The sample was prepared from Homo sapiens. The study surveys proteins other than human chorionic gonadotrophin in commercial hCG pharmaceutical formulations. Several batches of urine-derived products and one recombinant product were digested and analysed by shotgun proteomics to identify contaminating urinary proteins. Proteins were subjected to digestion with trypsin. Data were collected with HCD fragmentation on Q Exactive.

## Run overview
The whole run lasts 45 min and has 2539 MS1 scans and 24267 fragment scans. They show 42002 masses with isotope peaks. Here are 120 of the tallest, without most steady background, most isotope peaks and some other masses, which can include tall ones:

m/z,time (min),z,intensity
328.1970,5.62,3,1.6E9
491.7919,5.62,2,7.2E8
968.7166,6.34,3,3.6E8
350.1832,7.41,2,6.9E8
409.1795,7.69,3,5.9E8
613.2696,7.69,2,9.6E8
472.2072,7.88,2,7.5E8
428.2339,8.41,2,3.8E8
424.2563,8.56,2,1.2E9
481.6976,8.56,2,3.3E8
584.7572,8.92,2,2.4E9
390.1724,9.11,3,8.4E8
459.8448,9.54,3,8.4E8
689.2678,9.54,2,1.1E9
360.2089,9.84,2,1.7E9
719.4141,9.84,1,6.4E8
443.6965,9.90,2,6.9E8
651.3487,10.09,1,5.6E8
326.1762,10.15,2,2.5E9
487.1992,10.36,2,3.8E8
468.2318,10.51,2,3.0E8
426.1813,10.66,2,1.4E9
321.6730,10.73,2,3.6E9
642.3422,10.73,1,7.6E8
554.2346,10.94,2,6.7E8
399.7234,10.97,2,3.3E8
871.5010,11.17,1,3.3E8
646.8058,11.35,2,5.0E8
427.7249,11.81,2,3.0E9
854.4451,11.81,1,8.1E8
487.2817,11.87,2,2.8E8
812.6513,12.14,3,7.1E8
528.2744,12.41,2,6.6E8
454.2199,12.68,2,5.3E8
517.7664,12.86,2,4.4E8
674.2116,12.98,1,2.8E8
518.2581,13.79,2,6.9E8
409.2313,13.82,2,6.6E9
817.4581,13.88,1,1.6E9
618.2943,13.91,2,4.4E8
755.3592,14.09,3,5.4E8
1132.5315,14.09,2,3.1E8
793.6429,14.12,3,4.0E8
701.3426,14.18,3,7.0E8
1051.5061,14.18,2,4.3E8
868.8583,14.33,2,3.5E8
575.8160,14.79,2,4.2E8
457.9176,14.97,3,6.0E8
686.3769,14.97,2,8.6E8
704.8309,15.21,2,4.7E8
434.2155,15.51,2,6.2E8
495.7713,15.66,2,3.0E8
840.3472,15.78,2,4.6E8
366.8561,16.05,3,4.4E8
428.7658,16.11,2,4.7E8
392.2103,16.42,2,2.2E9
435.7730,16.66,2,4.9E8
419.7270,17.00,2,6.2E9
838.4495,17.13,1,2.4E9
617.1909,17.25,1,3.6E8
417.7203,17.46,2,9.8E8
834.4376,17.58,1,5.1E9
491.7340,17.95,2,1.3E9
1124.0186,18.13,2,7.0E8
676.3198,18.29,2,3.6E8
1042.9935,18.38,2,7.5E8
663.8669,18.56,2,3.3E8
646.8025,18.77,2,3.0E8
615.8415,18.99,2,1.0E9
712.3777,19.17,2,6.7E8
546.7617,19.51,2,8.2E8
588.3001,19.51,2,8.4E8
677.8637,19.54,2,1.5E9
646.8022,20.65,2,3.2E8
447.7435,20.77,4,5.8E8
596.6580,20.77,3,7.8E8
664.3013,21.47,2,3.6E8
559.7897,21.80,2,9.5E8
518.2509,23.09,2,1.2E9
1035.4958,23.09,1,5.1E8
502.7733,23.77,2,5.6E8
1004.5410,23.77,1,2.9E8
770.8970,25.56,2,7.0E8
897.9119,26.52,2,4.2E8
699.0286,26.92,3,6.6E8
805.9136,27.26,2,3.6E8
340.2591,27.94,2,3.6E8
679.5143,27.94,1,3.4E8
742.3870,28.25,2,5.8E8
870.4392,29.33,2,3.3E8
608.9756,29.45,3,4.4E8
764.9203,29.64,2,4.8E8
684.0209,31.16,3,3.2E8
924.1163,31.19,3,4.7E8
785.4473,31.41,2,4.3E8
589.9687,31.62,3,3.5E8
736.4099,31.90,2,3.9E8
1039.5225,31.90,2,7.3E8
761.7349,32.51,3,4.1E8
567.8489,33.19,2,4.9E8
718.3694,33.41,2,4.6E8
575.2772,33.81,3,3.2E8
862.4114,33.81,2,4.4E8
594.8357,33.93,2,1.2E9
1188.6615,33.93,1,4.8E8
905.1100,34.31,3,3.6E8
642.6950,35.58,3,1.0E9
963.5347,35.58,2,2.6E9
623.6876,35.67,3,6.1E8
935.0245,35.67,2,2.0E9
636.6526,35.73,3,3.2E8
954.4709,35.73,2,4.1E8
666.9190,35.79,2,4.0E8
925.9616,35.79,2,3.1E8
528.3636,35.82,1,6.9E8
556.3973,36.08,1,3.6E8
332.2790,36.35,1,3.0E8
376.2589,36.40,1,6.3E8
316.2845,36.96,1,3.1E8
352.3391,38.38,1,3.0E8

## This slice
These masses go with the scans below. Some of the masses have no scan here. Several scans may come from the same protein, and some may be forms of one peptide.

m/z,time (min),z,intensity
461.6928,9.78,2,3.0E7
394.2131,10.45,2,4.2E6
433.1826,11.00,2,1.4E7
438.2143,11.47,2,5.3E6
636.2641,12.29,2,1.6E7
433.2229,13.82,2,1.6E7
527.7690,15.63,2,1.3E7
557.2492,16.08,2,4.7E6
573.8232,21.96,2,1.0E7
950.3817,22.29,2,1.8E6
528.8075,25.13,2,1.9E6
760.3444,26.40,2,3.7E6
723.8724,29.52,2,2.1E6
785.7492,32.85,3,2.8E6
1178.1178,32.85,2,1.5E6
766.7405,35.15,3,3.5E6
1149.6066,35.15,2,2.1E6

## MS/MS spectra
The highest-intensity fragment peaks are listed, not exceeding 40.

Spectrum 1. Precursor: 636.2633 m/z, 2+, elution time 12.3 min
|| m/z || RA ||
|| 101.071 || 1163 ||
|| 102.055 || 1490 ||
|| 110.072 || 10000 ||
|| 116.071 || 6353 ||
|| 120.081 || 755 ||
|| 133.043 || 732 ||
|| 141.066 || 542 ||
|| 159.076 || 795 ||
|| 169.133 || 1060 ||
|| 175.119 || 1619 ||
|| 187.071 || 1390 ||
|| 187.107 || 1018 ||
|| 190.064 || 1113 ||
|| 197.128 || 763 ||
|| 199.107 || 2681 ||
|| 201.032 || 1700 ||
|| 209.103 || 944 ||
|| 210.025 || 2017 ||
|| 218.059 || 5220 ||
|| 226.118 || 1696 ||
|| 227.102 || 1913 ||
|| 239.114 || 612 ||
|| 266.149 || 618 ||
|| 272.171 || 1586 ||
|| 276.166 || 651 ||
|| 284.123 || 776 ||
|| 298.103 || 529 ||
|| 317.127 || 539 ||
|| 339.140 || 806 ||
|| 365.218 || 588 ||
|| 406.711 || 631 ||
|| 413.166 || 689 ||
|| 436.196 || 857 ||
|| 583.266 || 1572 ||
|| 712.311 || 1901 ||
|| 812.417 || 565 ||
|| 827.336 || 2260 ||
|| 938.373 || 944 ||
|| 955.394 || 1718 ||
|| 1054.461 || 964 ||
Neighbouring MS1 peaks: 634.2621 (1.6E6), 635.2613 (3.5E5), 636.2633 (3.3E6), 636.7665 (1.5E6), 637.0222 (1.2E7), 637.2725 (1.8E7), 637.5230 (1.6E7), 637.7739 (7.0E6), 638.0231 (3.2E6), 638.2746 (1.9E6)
Peptide call: GC[+57.0215]VQDEFC[+57.0215]TR (0.99)
From: Ly6/PLAUR domain-containing protein 3 (LYPD3, O95274)
Annotated peaks: 101.07 immonium Q, 102.06 immonium E, 120.08 immonium F, 133.04 immonium C(cam), 175.12 y1, 190.06 a2, 218.06 b2, 276.17 y2, 317.13 b3, 436.20 y3, 583.27 y4, 712.31 y5, 827.34 y6, 938.37 y7-NH3, 955.39 y7, 1054.46 y8

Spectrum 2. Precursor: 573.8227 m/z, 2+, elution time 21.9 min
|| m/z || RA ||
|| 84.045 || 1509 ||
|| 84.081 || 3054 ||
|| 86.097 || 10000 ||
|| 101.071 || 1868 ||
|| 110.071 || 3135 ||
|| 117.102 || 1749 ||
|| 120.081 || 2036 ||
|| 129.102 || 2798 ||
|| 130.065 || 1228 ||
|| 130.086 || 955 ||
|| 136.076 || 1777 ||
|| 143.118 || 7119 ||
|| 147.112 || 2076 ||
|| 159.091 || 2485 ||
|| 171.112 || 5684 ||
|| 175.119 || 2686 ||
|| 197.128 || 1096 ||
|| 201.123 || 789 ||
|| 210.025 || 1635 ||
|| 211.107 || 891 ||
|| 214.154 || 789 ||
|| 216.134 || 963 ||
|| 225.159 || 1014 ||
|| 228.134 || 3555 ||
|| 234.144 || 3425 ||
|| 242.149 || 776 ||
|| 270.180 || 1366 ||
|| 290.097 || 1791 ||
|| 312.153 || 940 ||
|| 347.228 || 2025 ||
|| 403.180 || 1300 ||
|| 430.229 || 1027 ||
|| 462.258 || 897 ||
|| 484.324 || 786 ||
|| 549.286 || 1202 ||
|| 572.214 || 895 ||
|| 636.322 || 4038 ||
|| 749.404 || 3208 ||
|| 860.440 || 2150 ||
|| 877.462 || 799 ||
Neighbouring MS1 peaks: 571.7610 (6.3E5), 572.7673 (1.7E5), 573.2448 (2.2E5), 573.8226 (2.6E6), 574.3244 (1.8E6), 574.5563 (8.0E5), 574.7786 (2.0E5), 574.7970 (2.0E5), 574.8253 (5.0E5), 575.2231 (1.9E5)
Peptide call: GLVQLSSDLSK (0.99)
From: Sialate O-acetylesterase (SIAE, Q9HAT2)
Annotated peaks: 84.05 immonium Q-NH3, 84.08 immonium K-NH3, 86.10 immonium L/I, 101.07 immonium Q, 129.10 y1-H2O, 130.09 y1-NH3, 143.12 a2, 147.11 y1, 171.11 b2, 201.12 int LS, 214.15 int QL-CO, 216.13 y2-H2O, 228.13 int VQ, 234.14 y2, 242.15 int QL, 270.18 b3, 290.10 int SSD, 347.23 y3, 403.18 int LSSD, 430.23 y8-H2O 2+, 462.26 y4, 549.29 y5, 636.32 y6, 749.40 y7, 860.44 y8-NH3, 877.46 y8

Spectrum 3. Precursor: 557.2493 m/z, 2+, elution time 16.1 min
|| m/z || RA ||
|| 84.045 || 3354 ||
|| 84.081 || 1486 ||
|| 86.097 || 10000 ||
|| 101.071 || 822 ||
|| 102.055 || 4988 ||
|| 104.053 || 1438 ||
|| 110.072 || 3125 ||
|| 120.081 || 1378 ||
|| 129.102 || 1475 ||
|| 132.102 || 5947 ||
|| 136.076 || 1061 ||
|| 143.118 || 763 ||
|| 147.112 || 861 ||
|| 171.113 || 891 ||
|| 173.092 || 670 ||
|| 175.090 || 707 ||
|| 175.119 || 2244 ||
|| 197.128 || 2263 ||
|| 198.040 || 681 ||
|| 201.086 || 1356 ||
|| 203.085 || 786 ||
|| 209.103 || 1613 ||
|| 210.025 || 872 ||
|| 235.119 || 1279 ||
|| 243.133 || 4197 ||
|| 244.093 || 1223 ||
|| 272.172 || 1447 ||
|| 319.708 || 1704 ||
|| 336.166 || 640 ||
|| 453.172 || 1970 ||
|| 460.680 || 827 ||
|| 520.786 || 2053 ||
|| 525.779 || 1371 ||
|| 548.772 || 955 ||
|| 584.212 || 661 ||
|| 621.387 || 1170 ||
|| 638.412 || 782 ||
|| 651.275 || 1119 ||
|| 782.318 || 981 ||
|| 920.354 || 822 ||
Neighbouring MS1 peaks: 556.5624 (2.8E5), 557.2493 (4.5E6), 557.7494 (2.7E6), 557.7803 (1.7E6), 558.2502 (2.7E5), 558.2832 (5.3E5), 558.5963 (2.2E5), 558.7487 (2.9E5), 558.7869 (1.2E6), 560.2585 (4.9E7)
Peptide call: TPHAEDMAEL (0.70)
From: Cadherin-13 (CDH13, P55290), if the peptide is right
Annotated peaks: 84.05 immonium E-H2O, 86.10 immonium L/I, 102.06 immonium E, 104.05 immonium M, 110.07 immonium H, 132.10 y1, 171.11 a2, 243.13 y2-H2O, 336.17 b3, 453.17 int HAED, 651.28 b6, 782.32 b7

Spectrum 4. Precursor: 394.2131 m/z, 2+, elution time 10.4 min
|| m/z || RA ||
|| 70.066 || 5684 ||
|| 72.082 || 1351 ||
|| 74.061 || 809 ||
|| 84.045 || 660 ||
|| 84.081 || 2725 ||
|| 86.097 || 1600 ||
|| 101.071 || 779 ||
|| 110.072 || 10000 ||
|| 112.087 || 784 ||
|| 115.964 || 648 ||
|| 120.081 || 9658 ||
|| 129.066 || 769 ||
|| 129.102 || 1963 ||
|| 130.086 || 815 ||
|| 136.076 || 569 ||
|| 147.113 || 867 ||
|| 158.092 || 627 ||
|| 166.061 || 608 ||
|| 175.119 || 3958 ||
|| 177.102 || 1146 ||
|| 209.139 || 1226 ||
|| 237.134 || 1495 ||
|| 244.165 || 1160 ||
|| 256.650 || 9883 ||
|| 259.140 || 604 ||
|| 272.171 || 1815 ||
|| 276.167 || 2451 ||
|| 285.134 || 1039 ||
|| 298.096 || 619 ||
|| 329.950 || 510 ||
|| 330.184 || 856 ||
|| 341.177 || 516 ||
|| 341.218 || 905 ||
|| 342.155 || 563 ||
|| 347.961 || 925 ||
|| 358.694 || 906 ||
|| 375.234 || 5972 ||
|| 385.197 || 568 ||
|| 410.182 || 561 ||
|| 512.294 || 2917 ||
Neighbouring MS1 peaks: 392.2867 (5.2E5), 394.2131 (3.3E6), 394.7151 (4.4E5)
Peptide call: AGFHVTR (0.99)
From: Fibrillin-1 (FBN1, P35555)
Annotated peaks: 72.08 immonium V, 74.06 immonium T, 101.07 a2, 110.07 immonium H, 112.09 immonium R-NH3, 120.08 immonium F, 129.07 b2, 158.09 y1-NH3, 175.12 y1, 209.14 int HV-CO, 237.13 int HV, 256.65 y4 2+, 259.14 y2-NH3, 276.17 y2, 285.13 int FH, 330.18 y5 2+, 342.16 int GFH, 358.69 y6 2+, 375.23 y3, 512.29 y4

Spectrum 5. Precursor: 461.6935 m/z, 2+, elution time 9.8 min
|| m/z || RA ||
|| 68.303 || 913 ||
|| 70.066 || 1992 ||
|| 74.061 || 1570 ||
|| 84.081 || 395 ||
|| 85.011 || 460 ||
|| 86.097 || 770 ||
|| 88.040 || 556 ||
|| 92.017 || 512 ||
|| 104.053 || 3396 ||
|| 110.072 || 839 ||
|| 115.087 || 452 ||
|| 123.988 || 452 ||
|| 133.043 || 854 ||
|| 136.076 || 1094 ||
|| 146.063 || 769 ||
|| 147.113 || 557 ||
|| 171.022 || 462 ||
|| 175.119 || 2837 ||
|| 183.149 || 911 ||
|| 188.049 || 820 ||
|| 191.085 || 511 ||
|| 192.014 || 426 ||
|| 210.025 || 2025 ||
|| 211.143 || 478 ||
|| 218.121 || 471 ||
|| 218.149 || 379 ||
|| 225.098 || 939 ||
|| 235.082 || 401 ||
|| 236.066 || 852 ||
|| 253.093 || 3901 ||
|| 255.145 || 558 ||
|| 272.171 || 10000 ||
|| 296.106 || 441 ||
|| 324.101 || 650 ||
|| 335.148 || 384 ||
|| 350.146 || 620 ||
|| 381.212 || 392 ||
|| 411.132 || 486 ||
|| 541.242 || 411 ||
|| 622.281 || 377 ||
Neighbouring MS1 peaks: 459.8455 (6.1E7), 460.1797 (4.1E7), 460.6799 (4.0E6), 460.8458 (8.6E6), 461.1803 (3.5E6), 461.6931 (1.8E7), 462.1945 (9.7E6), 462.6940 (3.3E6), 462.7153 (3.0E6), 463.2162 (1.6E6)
Peptide call: MSYC[+57.0215]YAK (0.90)
From: Fibrillin-1 (FBN1, P35555)
Annotated peaks: 84.08 immonium K-NH3, 104.05 immonium M, 133.04 immonium C(cam), 136.08 immonium Y, 147.11 y1, 191.09 a2, 218.15 y2, 381.21 y3, 541.24 y4

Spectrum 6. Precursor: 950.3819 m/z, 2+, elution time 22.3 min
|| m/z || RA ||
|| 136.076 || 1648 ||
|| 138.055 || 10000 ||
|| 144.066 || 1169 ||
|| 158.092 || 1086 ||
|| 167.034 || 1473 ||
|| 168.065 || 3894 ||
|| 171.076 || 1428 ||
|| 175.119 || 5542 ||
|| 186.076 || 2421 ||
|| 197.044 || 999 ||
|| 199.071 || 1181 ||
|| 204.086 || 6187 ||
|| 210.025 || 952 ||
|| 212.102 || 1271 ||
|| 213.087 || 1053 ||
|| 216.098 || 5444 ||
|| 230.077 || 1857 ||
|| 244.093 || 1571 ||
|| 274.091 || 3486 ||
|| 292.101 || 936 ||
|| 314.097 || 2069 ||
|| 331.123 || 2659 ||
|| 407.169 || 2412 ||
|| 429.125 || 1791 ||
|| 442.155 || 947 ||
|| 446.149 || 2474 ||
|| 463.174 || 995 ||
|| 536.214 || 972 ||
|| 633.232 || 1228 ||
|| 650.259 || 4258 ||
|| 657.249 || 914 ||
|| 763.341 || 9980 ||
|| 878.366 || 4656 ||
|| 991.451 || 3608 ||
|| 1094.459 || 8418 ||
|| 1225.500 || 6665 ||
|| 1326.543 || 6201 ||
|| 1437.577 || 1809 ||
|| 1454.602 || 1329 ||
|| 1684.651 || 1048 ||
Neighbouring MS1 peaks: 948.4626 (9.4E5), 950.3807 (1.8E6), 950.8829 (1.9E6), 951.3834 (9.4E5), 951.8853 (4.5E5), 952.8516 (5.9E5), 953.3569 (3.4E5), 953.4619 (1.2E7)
Peptide call: TNDDQTMCLDINECER (0.99)
From: Fibrillin-1 (FBN1, P35555)
Annotated peaks: 158.09 y1-NH3, 175.12 y1, 199.07 b2-NH3, 216.10 b2, 230.08 int ND, 244.09 int DQ, 314.10 b3-NH3, 331.12 b3, 407.17 y3, 429.13 b4-NH3, 446.15 b4, 536.21 y4, 633.23 y5-NH3, 650.26 y5, 657.25 b6-H2O, 763.34 y6, 878.37 y7, 991.45 y8, 1094.46 y9, 1225.50 y10, 1326.54 y11, 1437.58 y12-NH3, 1454.60 y12, 1684.65 y14

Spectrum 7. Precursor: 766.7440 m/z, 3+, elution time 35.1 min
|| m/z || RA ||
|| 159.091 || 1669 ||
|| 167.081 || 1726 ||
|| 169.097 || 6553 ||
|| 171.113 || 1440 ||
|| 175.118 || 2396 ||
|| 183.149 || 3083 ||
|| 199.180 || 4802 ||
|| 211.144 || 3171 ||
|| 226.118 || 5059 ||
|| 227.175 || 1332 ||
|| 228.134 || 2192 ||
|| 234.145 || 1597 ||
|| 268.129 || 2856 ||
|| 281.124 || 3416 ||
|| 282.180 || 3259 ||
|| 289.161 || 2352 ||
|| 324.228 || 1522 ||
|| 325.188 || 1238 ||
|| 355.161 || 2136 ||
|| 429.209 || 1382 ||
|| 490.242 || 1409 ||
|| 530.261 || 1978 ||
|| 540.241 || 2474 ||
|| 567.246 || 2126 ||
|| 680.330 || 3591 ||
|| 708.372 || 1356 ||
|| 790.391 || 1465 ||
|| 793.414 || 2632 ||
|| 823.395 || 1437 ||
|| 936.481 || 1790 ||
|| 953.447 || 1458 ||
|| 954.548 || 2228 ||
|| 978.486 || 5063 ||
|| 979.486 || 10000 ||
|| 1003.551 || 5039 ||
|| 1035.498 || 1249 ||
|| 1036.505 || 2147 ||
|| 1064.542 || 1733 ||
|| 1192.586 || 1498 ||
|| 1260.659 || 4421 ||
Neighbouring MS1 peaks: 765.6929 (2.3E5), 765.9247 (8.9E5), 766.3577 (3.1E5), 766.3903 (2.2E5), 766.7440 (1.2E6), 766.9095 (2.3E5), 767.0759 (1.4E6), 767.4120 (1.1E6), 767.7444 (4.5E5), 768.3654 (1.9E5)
Peptide call: IIPSTPFPQEGQPLILTCESK (0.90)
From: Cell adhesion molecule 2 (CADM2, Q8N3J6)
Annotated peaks: 199.18 a2, 227.18 b2, 234.15 y2, 324.23 b3, 355.16 int PQE, 530.26 int PSTPF, 540.24 int PQEGQ, 567.25 y5, 680.33 y6, 793.41 y7, 979.49 y18-NH3 2+, 1003.55 y9

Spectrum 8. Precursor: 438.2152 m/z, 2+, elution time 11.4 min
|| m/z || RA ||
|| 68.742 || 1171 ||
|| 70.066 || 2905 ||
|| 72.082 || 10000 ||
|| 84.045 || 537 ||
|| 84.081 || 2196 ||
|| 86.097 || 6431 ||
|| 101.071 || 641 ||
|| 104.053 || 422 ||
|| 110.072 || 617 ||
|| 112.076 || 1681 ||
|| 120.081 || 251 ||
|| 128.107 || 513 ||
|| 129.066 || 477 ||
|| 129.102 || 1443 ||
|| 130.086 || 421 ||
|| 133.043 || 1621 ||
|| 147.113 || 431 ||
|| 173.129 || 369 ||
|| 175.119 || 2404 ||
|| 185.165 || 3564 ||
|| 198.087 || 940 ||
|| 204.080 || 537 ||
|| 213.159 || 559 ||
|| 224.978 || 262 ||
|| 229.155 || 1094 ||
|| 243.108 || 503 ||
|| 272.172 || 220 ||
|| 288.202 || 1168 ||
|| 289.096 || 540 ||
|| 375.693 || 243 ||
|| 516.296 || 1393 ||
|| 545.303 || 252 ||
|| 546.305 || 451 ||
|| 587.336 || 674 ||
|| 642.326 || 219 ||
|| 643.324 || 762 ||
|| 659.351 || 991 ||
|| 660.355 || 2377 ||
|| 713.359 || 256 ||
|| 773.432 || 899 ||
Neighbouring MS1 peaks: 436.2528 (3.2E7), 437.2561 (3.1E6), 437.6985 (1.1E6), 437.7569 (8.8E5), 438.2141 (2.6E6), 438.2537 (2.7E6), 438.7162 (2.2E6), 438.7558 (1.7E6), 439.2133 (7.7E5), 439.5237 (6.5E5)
Peptide call: AGC[+57.0215]APLMR (0.55)
From: Frizzled-8 (FZD8, Q9H461), if the peptide is right
Annotated peaks: 70.07 immonium P, 86.10 immonium L/I, 101.07 a2, 104.05 immonium M, 129.07 b2, 133.04 immonium C(cam), 175.12 y1, 289.10 b3, 516.30 y4, 587.34 y5

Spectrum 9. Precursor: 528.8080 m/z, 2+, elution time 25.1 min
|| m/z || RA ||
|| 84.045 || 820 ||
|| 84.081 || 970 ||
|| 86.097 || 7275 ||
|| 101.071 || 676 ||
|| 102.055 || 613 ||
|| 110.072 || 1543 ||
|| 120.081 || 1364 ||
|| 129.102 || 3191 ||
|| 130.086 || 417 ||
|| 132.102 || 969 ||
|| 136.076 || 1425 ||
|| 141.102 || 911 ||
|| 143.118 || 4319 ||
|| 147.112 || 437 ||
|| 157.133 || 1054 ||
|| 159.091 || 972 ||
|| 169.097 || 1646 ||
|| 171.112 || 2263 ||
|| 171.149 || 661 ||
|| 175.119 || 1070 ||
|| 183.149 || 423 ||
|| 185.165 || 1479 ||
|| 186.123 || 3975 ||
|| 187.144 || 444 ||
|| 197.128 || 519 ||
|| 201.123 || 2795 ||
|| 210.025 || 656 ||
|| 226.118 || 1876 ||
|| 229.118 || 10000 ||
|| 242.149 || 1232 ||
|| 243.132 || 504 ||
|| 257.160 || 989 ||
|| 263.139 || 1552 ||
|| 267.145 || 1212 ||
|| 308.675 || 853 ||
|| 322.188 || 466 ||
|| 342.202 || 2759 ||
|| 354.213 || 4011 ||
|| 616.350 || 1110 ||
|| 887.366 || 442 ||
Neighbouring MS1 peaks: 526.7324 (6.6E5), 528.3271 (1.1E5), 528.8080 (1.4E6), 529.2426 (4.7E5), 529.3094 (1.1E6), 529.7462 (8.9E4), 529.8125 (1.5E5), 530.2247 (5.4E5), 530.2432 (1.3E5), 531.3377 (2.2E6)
Peptide call: VELVPAGKPF (0.45)
From: Activin receptor type-1B (ACVR1B, P36896), if the peptide is right
Annotated peaks: 84.05 immonium E-H2O, 84.08 immonium K-NH3, 86.10 immonium L/I, 102.06 immonium E, 120.08 immonium F, 201.12 a2, 226.12 int PAG, 229.12 b2, 257.16 int AGK, 263.14 y2, 308.68 y6 2+, 342.20 b3, 354.21 int PAGK, 616.35 y6

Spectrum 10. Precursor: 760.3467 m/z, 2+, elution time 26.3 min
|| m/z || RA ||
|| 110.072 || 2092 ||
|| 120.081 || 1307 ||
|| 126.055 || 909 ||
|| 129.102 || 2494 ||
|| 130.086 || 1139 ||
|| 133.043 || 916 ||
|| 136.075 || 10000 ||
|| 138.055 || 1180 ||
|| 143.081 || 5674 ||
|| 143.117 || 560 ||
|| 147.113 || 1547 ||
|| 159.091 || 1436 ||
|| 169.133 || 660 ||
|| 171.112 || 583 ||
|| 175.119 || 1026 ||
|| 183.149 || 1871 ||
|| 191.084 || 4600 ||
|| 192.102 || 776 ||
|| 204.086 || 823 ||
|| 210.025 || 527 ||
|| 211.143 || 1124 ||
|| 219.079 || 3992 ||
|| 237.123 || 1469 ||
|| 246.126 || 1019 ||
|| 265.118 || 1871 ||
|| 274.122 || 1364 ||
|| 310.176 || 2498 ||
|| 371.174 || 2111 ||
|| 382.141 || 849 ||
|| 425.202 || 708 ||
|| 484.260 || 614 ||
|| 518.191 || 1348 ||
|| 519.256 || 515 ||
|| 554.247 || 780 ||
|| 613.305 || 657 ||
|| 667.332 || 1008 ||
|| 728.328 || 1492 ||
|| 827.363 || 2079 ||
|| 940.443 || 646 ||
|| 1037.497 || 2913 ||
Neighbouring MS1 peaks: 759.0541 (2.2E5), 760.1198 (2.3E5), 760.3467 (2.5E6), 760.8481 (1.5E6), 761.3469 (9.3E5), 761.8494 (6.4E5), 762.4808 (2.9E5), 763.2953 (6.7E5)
Peptide call: SMYTPIC[+57.0215]LEDYK (0.99)
From: Frizzled-8 (FZD8, Q9H461)
Annotated peaks: 129.10 y1-H2O, 130.09 y1-NH3, 133.04 immonium C(cam), 136.08 immonium Y, 147.11 y1, 183.15 int PI-CO, 191.08 a2, 211.14 int PI, 219.08 b2, 237.12 int YT-CO, 246.13 int IC[+57.0215]-CO, 265.12 int YT, 274.12 int IC[+57.0215], 310.18 y2, 371.17 int PIC[+57.0215], 382.14 b3, 425.20 y3, 484.26 int PIC[+57.0215]L, 518.19 int C[+57.0215]LED, 519.26 y8 2+, 554.25 y4, 667.33 y5, 728.33 int PIC[+57.0215]LED, 827.36 y6, 940.44 y7, 1037.50 y8

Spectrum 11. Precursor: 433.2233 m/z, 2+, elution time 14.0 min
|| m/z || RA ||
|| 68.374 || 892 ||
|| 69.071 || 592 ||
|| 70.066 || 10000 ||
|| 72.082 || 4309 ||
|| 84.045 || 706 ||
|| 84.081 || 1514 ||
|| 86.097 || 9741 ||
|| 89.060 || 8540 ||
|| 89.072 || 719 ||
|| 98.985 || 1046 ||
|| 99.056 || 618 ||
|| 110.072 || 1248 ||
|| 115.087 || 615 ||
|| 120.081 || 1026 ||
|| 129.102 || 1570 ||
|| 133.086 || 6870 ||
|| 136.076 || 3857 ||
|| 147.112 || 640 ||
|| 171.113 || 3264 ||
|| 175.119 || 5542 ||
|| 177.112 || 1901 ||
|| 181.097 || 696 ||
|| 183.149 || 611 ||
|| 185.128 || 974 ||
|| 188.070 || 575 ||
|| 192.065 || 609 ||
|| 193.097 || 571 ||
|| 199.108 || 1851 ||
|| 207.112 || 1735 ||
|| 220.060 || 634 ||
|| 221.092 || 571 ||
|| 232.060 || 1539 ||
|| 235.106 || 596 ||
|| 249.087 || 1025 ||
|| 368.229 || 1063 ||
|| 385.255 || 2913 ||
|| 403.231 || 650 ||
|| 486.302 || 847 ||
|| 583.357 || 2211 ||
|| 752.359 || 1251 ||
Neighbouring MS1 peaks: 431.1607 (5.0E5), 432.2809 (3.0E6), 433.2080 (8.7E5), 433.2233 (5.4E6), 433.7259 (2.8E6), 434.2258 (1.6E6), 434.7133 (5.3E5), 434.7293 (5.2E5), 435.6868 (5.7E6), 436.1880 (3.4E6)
Peptide call: IGYELDR (0.95)
From: Fibrillin-1 (FBN1, P35555)
Annotated peaks: 84.05 immonium E-H2O, 86.10 immonium L/I, 136.08 immonium Y, 171.11 b2, 175.12 y1, 403.23 y3, 752.36 y6

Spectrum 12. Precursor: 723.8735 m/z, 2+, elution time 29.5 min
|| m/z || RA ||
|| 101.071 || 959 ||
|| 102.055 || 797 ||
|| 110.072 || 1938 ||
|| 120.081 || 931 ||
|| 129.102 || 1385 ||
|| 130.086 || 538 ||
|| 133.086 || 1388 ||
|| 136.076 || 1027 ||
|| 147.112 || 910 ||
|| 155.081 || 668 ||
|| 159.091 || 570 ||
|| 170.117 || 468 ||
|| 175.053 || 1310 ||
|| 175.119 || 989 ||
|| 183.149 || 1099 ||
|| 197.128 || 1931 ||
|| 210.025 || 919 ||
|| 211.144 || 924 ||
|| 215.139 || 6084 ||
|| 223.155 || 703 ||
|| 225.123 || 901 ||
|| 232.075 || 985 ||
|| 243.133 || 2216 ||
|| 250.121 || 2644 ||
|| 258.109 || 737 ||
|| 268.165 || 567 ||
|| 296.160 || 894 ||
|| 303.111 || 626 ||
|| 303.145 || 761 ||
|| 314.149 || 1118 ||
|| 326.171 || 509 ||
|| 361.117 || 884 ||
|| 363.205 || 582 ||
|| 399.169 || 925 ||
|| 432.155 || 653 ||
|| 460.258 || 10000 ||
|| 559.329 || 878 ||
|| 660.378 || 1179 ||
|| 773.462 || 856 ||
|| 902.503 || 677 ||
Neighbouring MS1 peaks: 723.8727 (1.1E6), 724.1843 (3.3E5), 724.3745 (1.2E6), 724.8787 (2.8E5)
Peptide call: ELACQEITVPLCK (0.99)
From: Frizzled-8 (FZD8, Q9H461)
Annotated peaks: 101.07 immonium Q, 102.06 a1, 129.10 y1-H2O, 130.09 y1-NH3, 147.11 y1, 175.05 int AC, 183.15 int PL-CO, 197.13 int VP, 211.14 int PL, 215.14 a2, 225.12 b2-H2O, 232.08 int CQ, 243.13 b2, 250.12 y2, 258.11 int QE, 296.16 b3-H2O, 303.11 int ACQ, 361.12 int CQE, 363.21 y3, 399.17 b4-H2O, 432.16 int ACQE, 460.26 y4, 559.33 y5, 660.38 y6, 773.46 y7, 902.50 y8

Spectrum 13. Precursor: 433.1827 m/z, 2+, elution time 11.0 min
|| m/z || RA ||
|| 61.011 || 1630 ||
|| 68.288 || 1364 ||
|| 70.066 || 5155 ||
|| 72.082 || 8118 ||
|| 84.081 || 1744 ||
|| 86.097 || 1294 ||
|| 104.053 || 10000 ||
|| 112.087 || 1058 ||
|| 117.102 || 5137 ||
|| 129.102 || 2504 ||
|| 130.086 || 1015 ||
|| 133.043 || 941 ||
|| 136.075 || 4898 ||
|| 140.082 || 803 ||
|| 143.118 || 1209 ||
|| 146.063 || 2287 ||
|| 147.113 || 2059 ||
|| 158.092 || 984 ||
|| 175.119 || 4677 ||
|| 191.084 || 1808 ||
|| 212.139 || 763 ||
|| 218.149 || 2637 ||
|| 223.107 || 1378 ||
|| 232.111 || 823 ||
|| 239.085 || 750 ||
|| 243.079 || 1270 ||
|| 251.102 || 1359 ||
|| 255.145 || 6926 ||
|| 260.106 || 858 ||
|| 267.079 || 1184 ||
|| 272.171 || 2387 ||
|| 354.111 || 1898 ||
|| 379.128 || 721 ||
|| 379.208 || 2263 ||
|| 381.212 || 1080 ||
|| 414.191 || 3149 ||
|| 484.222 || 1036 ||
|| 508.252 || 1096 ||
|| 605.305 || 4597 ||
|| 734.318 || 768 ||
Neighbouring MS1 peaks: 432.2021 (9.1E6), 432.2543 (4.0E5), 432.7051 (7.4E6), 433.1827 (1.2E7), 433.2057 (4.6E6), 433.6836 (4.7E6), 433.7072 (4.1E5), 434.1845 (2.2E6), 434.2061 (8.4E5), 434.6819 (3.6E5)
Against scan 5, this peptide measures about 57.02 Da lighter. Recurring here: that scan's y1, y2 and y3. Shifted by that mass: scan 5's y4 to 484.22.
Peptide call: MSYCYAK (0.90)
From: Fibrillin-1 (FBN1, P35555)
Annotated peaks: 84.08 immonium K-NH3, 104.05 immonium M, 129.10 y1-H2O, 130.09 y1-NH3, 136.08 immonium Y, 147.11 y1, 191.08 a2, 218.15 y2, 354.11 int SYC, 381.21 y3, 484.22 y4, 734.32 y6

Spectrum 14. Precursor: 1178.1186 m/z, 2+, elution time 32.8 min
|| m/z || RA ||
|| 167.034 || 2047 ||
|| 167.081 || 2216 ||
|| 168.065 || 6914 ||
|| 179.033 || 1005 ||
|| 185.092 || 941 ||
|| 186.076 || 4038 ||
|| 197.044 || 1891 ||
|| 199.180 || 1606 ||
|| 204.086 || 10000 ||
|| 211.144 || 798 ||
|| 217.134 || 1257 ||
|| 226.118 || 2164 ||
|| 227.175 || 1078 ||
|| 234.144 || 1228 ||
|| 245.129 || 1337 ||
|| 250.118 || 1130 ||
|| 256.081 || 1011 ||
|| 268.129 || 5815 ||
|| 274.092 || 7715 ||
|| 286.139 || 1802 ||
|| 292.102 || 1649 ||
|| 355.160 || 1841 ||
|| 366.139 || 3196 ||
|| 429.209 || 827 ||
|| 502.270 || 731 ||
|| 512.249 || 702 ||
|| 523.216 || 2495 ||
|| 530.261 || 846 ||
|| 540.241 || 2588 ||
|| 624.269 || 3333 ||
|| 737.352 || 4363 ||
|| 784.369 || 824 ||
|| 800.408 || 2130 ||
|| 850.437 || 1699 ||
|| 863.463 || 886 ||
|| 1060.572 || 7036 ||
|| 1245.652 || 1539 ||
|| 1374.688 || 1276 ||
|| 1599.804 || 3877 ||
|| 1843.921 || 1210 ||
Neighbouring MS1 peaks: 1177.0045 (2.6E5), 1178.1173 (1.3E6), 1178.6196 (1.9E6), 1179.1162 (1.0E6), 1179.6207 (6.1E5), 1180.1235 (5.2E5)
Compared with scan 7, the neutral mass is about 57.01 Da heavier. The peaks in common include that scan's b2 and y2. Shifted by that mass: that scan's y5 to 624.27, y6 to 737.35, y7 to 850.44, y9 to 1060.57.
Peptide call: IIPSTPFPQEGQPLILTC[+57.0215]ESK (0.99)
From: Cell adhesion molecule 2 (CADM2, Q8N3J6)
Annotated peaks: 199.18 a2, 227.18 b2, 234.14 y2, 268.13 int PST-H2O, 286.14 int PST, 355.16 int PQE, 523.22 y4, 530.26 int PSTPF, 540.24 int PQEGQ, 624.27 y5, 737.35 y6, 800.41 y14 2+, 850.44 y7, 1060.57 y9, 1245.65 y11, 1374.69 y12, 1599.80 y14, 1843.92 y16

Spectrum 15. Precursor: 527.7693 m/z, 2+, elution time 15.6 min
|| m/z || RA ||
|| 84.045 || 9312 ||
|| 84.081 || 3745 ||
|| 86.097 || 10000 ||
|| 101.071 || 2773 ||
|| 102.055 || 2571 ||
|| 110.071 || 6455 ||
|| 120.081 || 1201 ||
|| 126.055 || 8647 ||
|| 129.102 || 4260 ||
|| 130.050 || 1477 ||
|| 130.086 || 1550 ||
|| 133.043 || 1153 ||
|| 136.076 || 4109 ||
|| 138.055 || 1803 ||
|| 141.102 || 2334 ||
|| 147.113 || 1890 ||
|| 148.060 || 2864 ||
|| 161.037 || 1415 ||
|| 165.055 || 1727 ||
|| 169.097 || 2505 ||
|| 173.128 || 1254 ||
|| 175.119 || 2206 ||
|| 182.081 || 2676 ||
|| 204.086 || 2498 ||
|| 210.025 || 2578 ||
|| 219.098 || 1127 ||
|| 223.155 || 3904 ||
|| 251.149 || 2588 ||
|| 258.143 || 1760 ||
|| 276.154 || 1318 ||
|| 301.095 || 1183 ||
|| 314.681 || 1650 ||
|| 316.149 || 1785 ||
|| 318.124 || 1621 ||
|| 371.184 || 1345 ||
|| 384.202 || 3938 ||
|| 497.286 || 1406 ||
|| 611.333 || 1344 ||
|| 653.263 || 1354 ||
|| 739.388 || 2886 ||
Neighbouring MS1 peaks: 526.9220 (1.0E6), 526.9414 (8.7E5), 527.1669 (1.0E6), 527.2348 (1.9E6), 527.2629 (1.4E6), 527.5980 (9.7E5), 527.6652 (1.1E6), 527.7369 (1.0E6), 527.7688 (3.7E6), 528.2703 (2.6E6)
Peptide call: VFHINQPAE (0.99)
From: Cadherin-13 (CDH13, P55290)
Annotated peaks: 84.05 immonium E-H2O, 86.10 immonium L/I, 101.07 immonium Q, 102.06 immonium E, 110.07 immonium H, 120.08 immonium F, 130.05 y1-H2O, 148.06 y1, 219.10 y2, 316.15 y3, 384.20 b3, 497.29 b4, 611.33 b5, 739.39 b6

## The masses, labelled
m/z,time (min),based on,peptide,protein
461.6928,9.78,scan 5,MSYC[+57.0215]YAK,FBN1
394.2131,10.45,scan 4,AGFHVTR,FBN1
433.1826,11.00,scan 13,MSYCYAK,FBN1
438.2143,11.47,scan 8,AGC[+57.0215]APLMR (uncertain),"FZD8, if the peptide is right"
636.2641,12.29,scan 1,GC[+57.0215]VQDEFC[+57.0215]TR,LYPD3
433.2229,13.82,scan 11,IGYELDR,FBN1
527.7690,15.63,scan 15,VFHINQPAE,CDH13
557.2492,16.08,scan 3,TPHAEDMAEL (uncertain),"CDH13, if the peptide is right"
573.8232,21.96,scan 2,GLVQLSSDLSK,SIAE
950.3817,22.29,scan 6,TNDDQTMCLDINECER,FBN1
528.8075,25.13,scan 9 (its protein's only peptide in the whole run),VELVPAGKPF (only a guess),"ACVR1B, if the peptide is right (rests on one peptide)"
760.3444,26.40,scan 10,SMYTPIC[+57.0215]LEDYK,FZD8
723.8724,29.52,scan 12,ELACQEITVPLCK,FZD8
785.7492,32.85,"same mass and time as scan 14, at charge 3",IIPSTPFPQEGQPLILTC[+57.0215]ESK,CADM2
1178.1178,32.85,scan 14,IIPSTPFPQEGQPLILTC[+57.0215]ESK,CADM2
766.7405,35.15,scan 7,IIPSTPFPQEGQPLILTCESK,CADM2
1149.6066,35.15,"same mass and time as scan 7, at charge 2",IIPSTPFPQEGQPLILTCESK,CADM2

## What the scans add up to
- Scans 4, 5, 6, 11 and 13: 4 peptides of Fibrillin-1 (FBN1, P35555). These scans cover residues 559-565, 1474-1480, 1882-1897 and 2058-2064 of its 2871 residues.
- Scans 10 and 12: 2 peptides of Frizzled-8 (FZD8, Q9H461). These scans cover residues 32-44 and 90-101 of its 694 residues. Scan 8 may belong here too.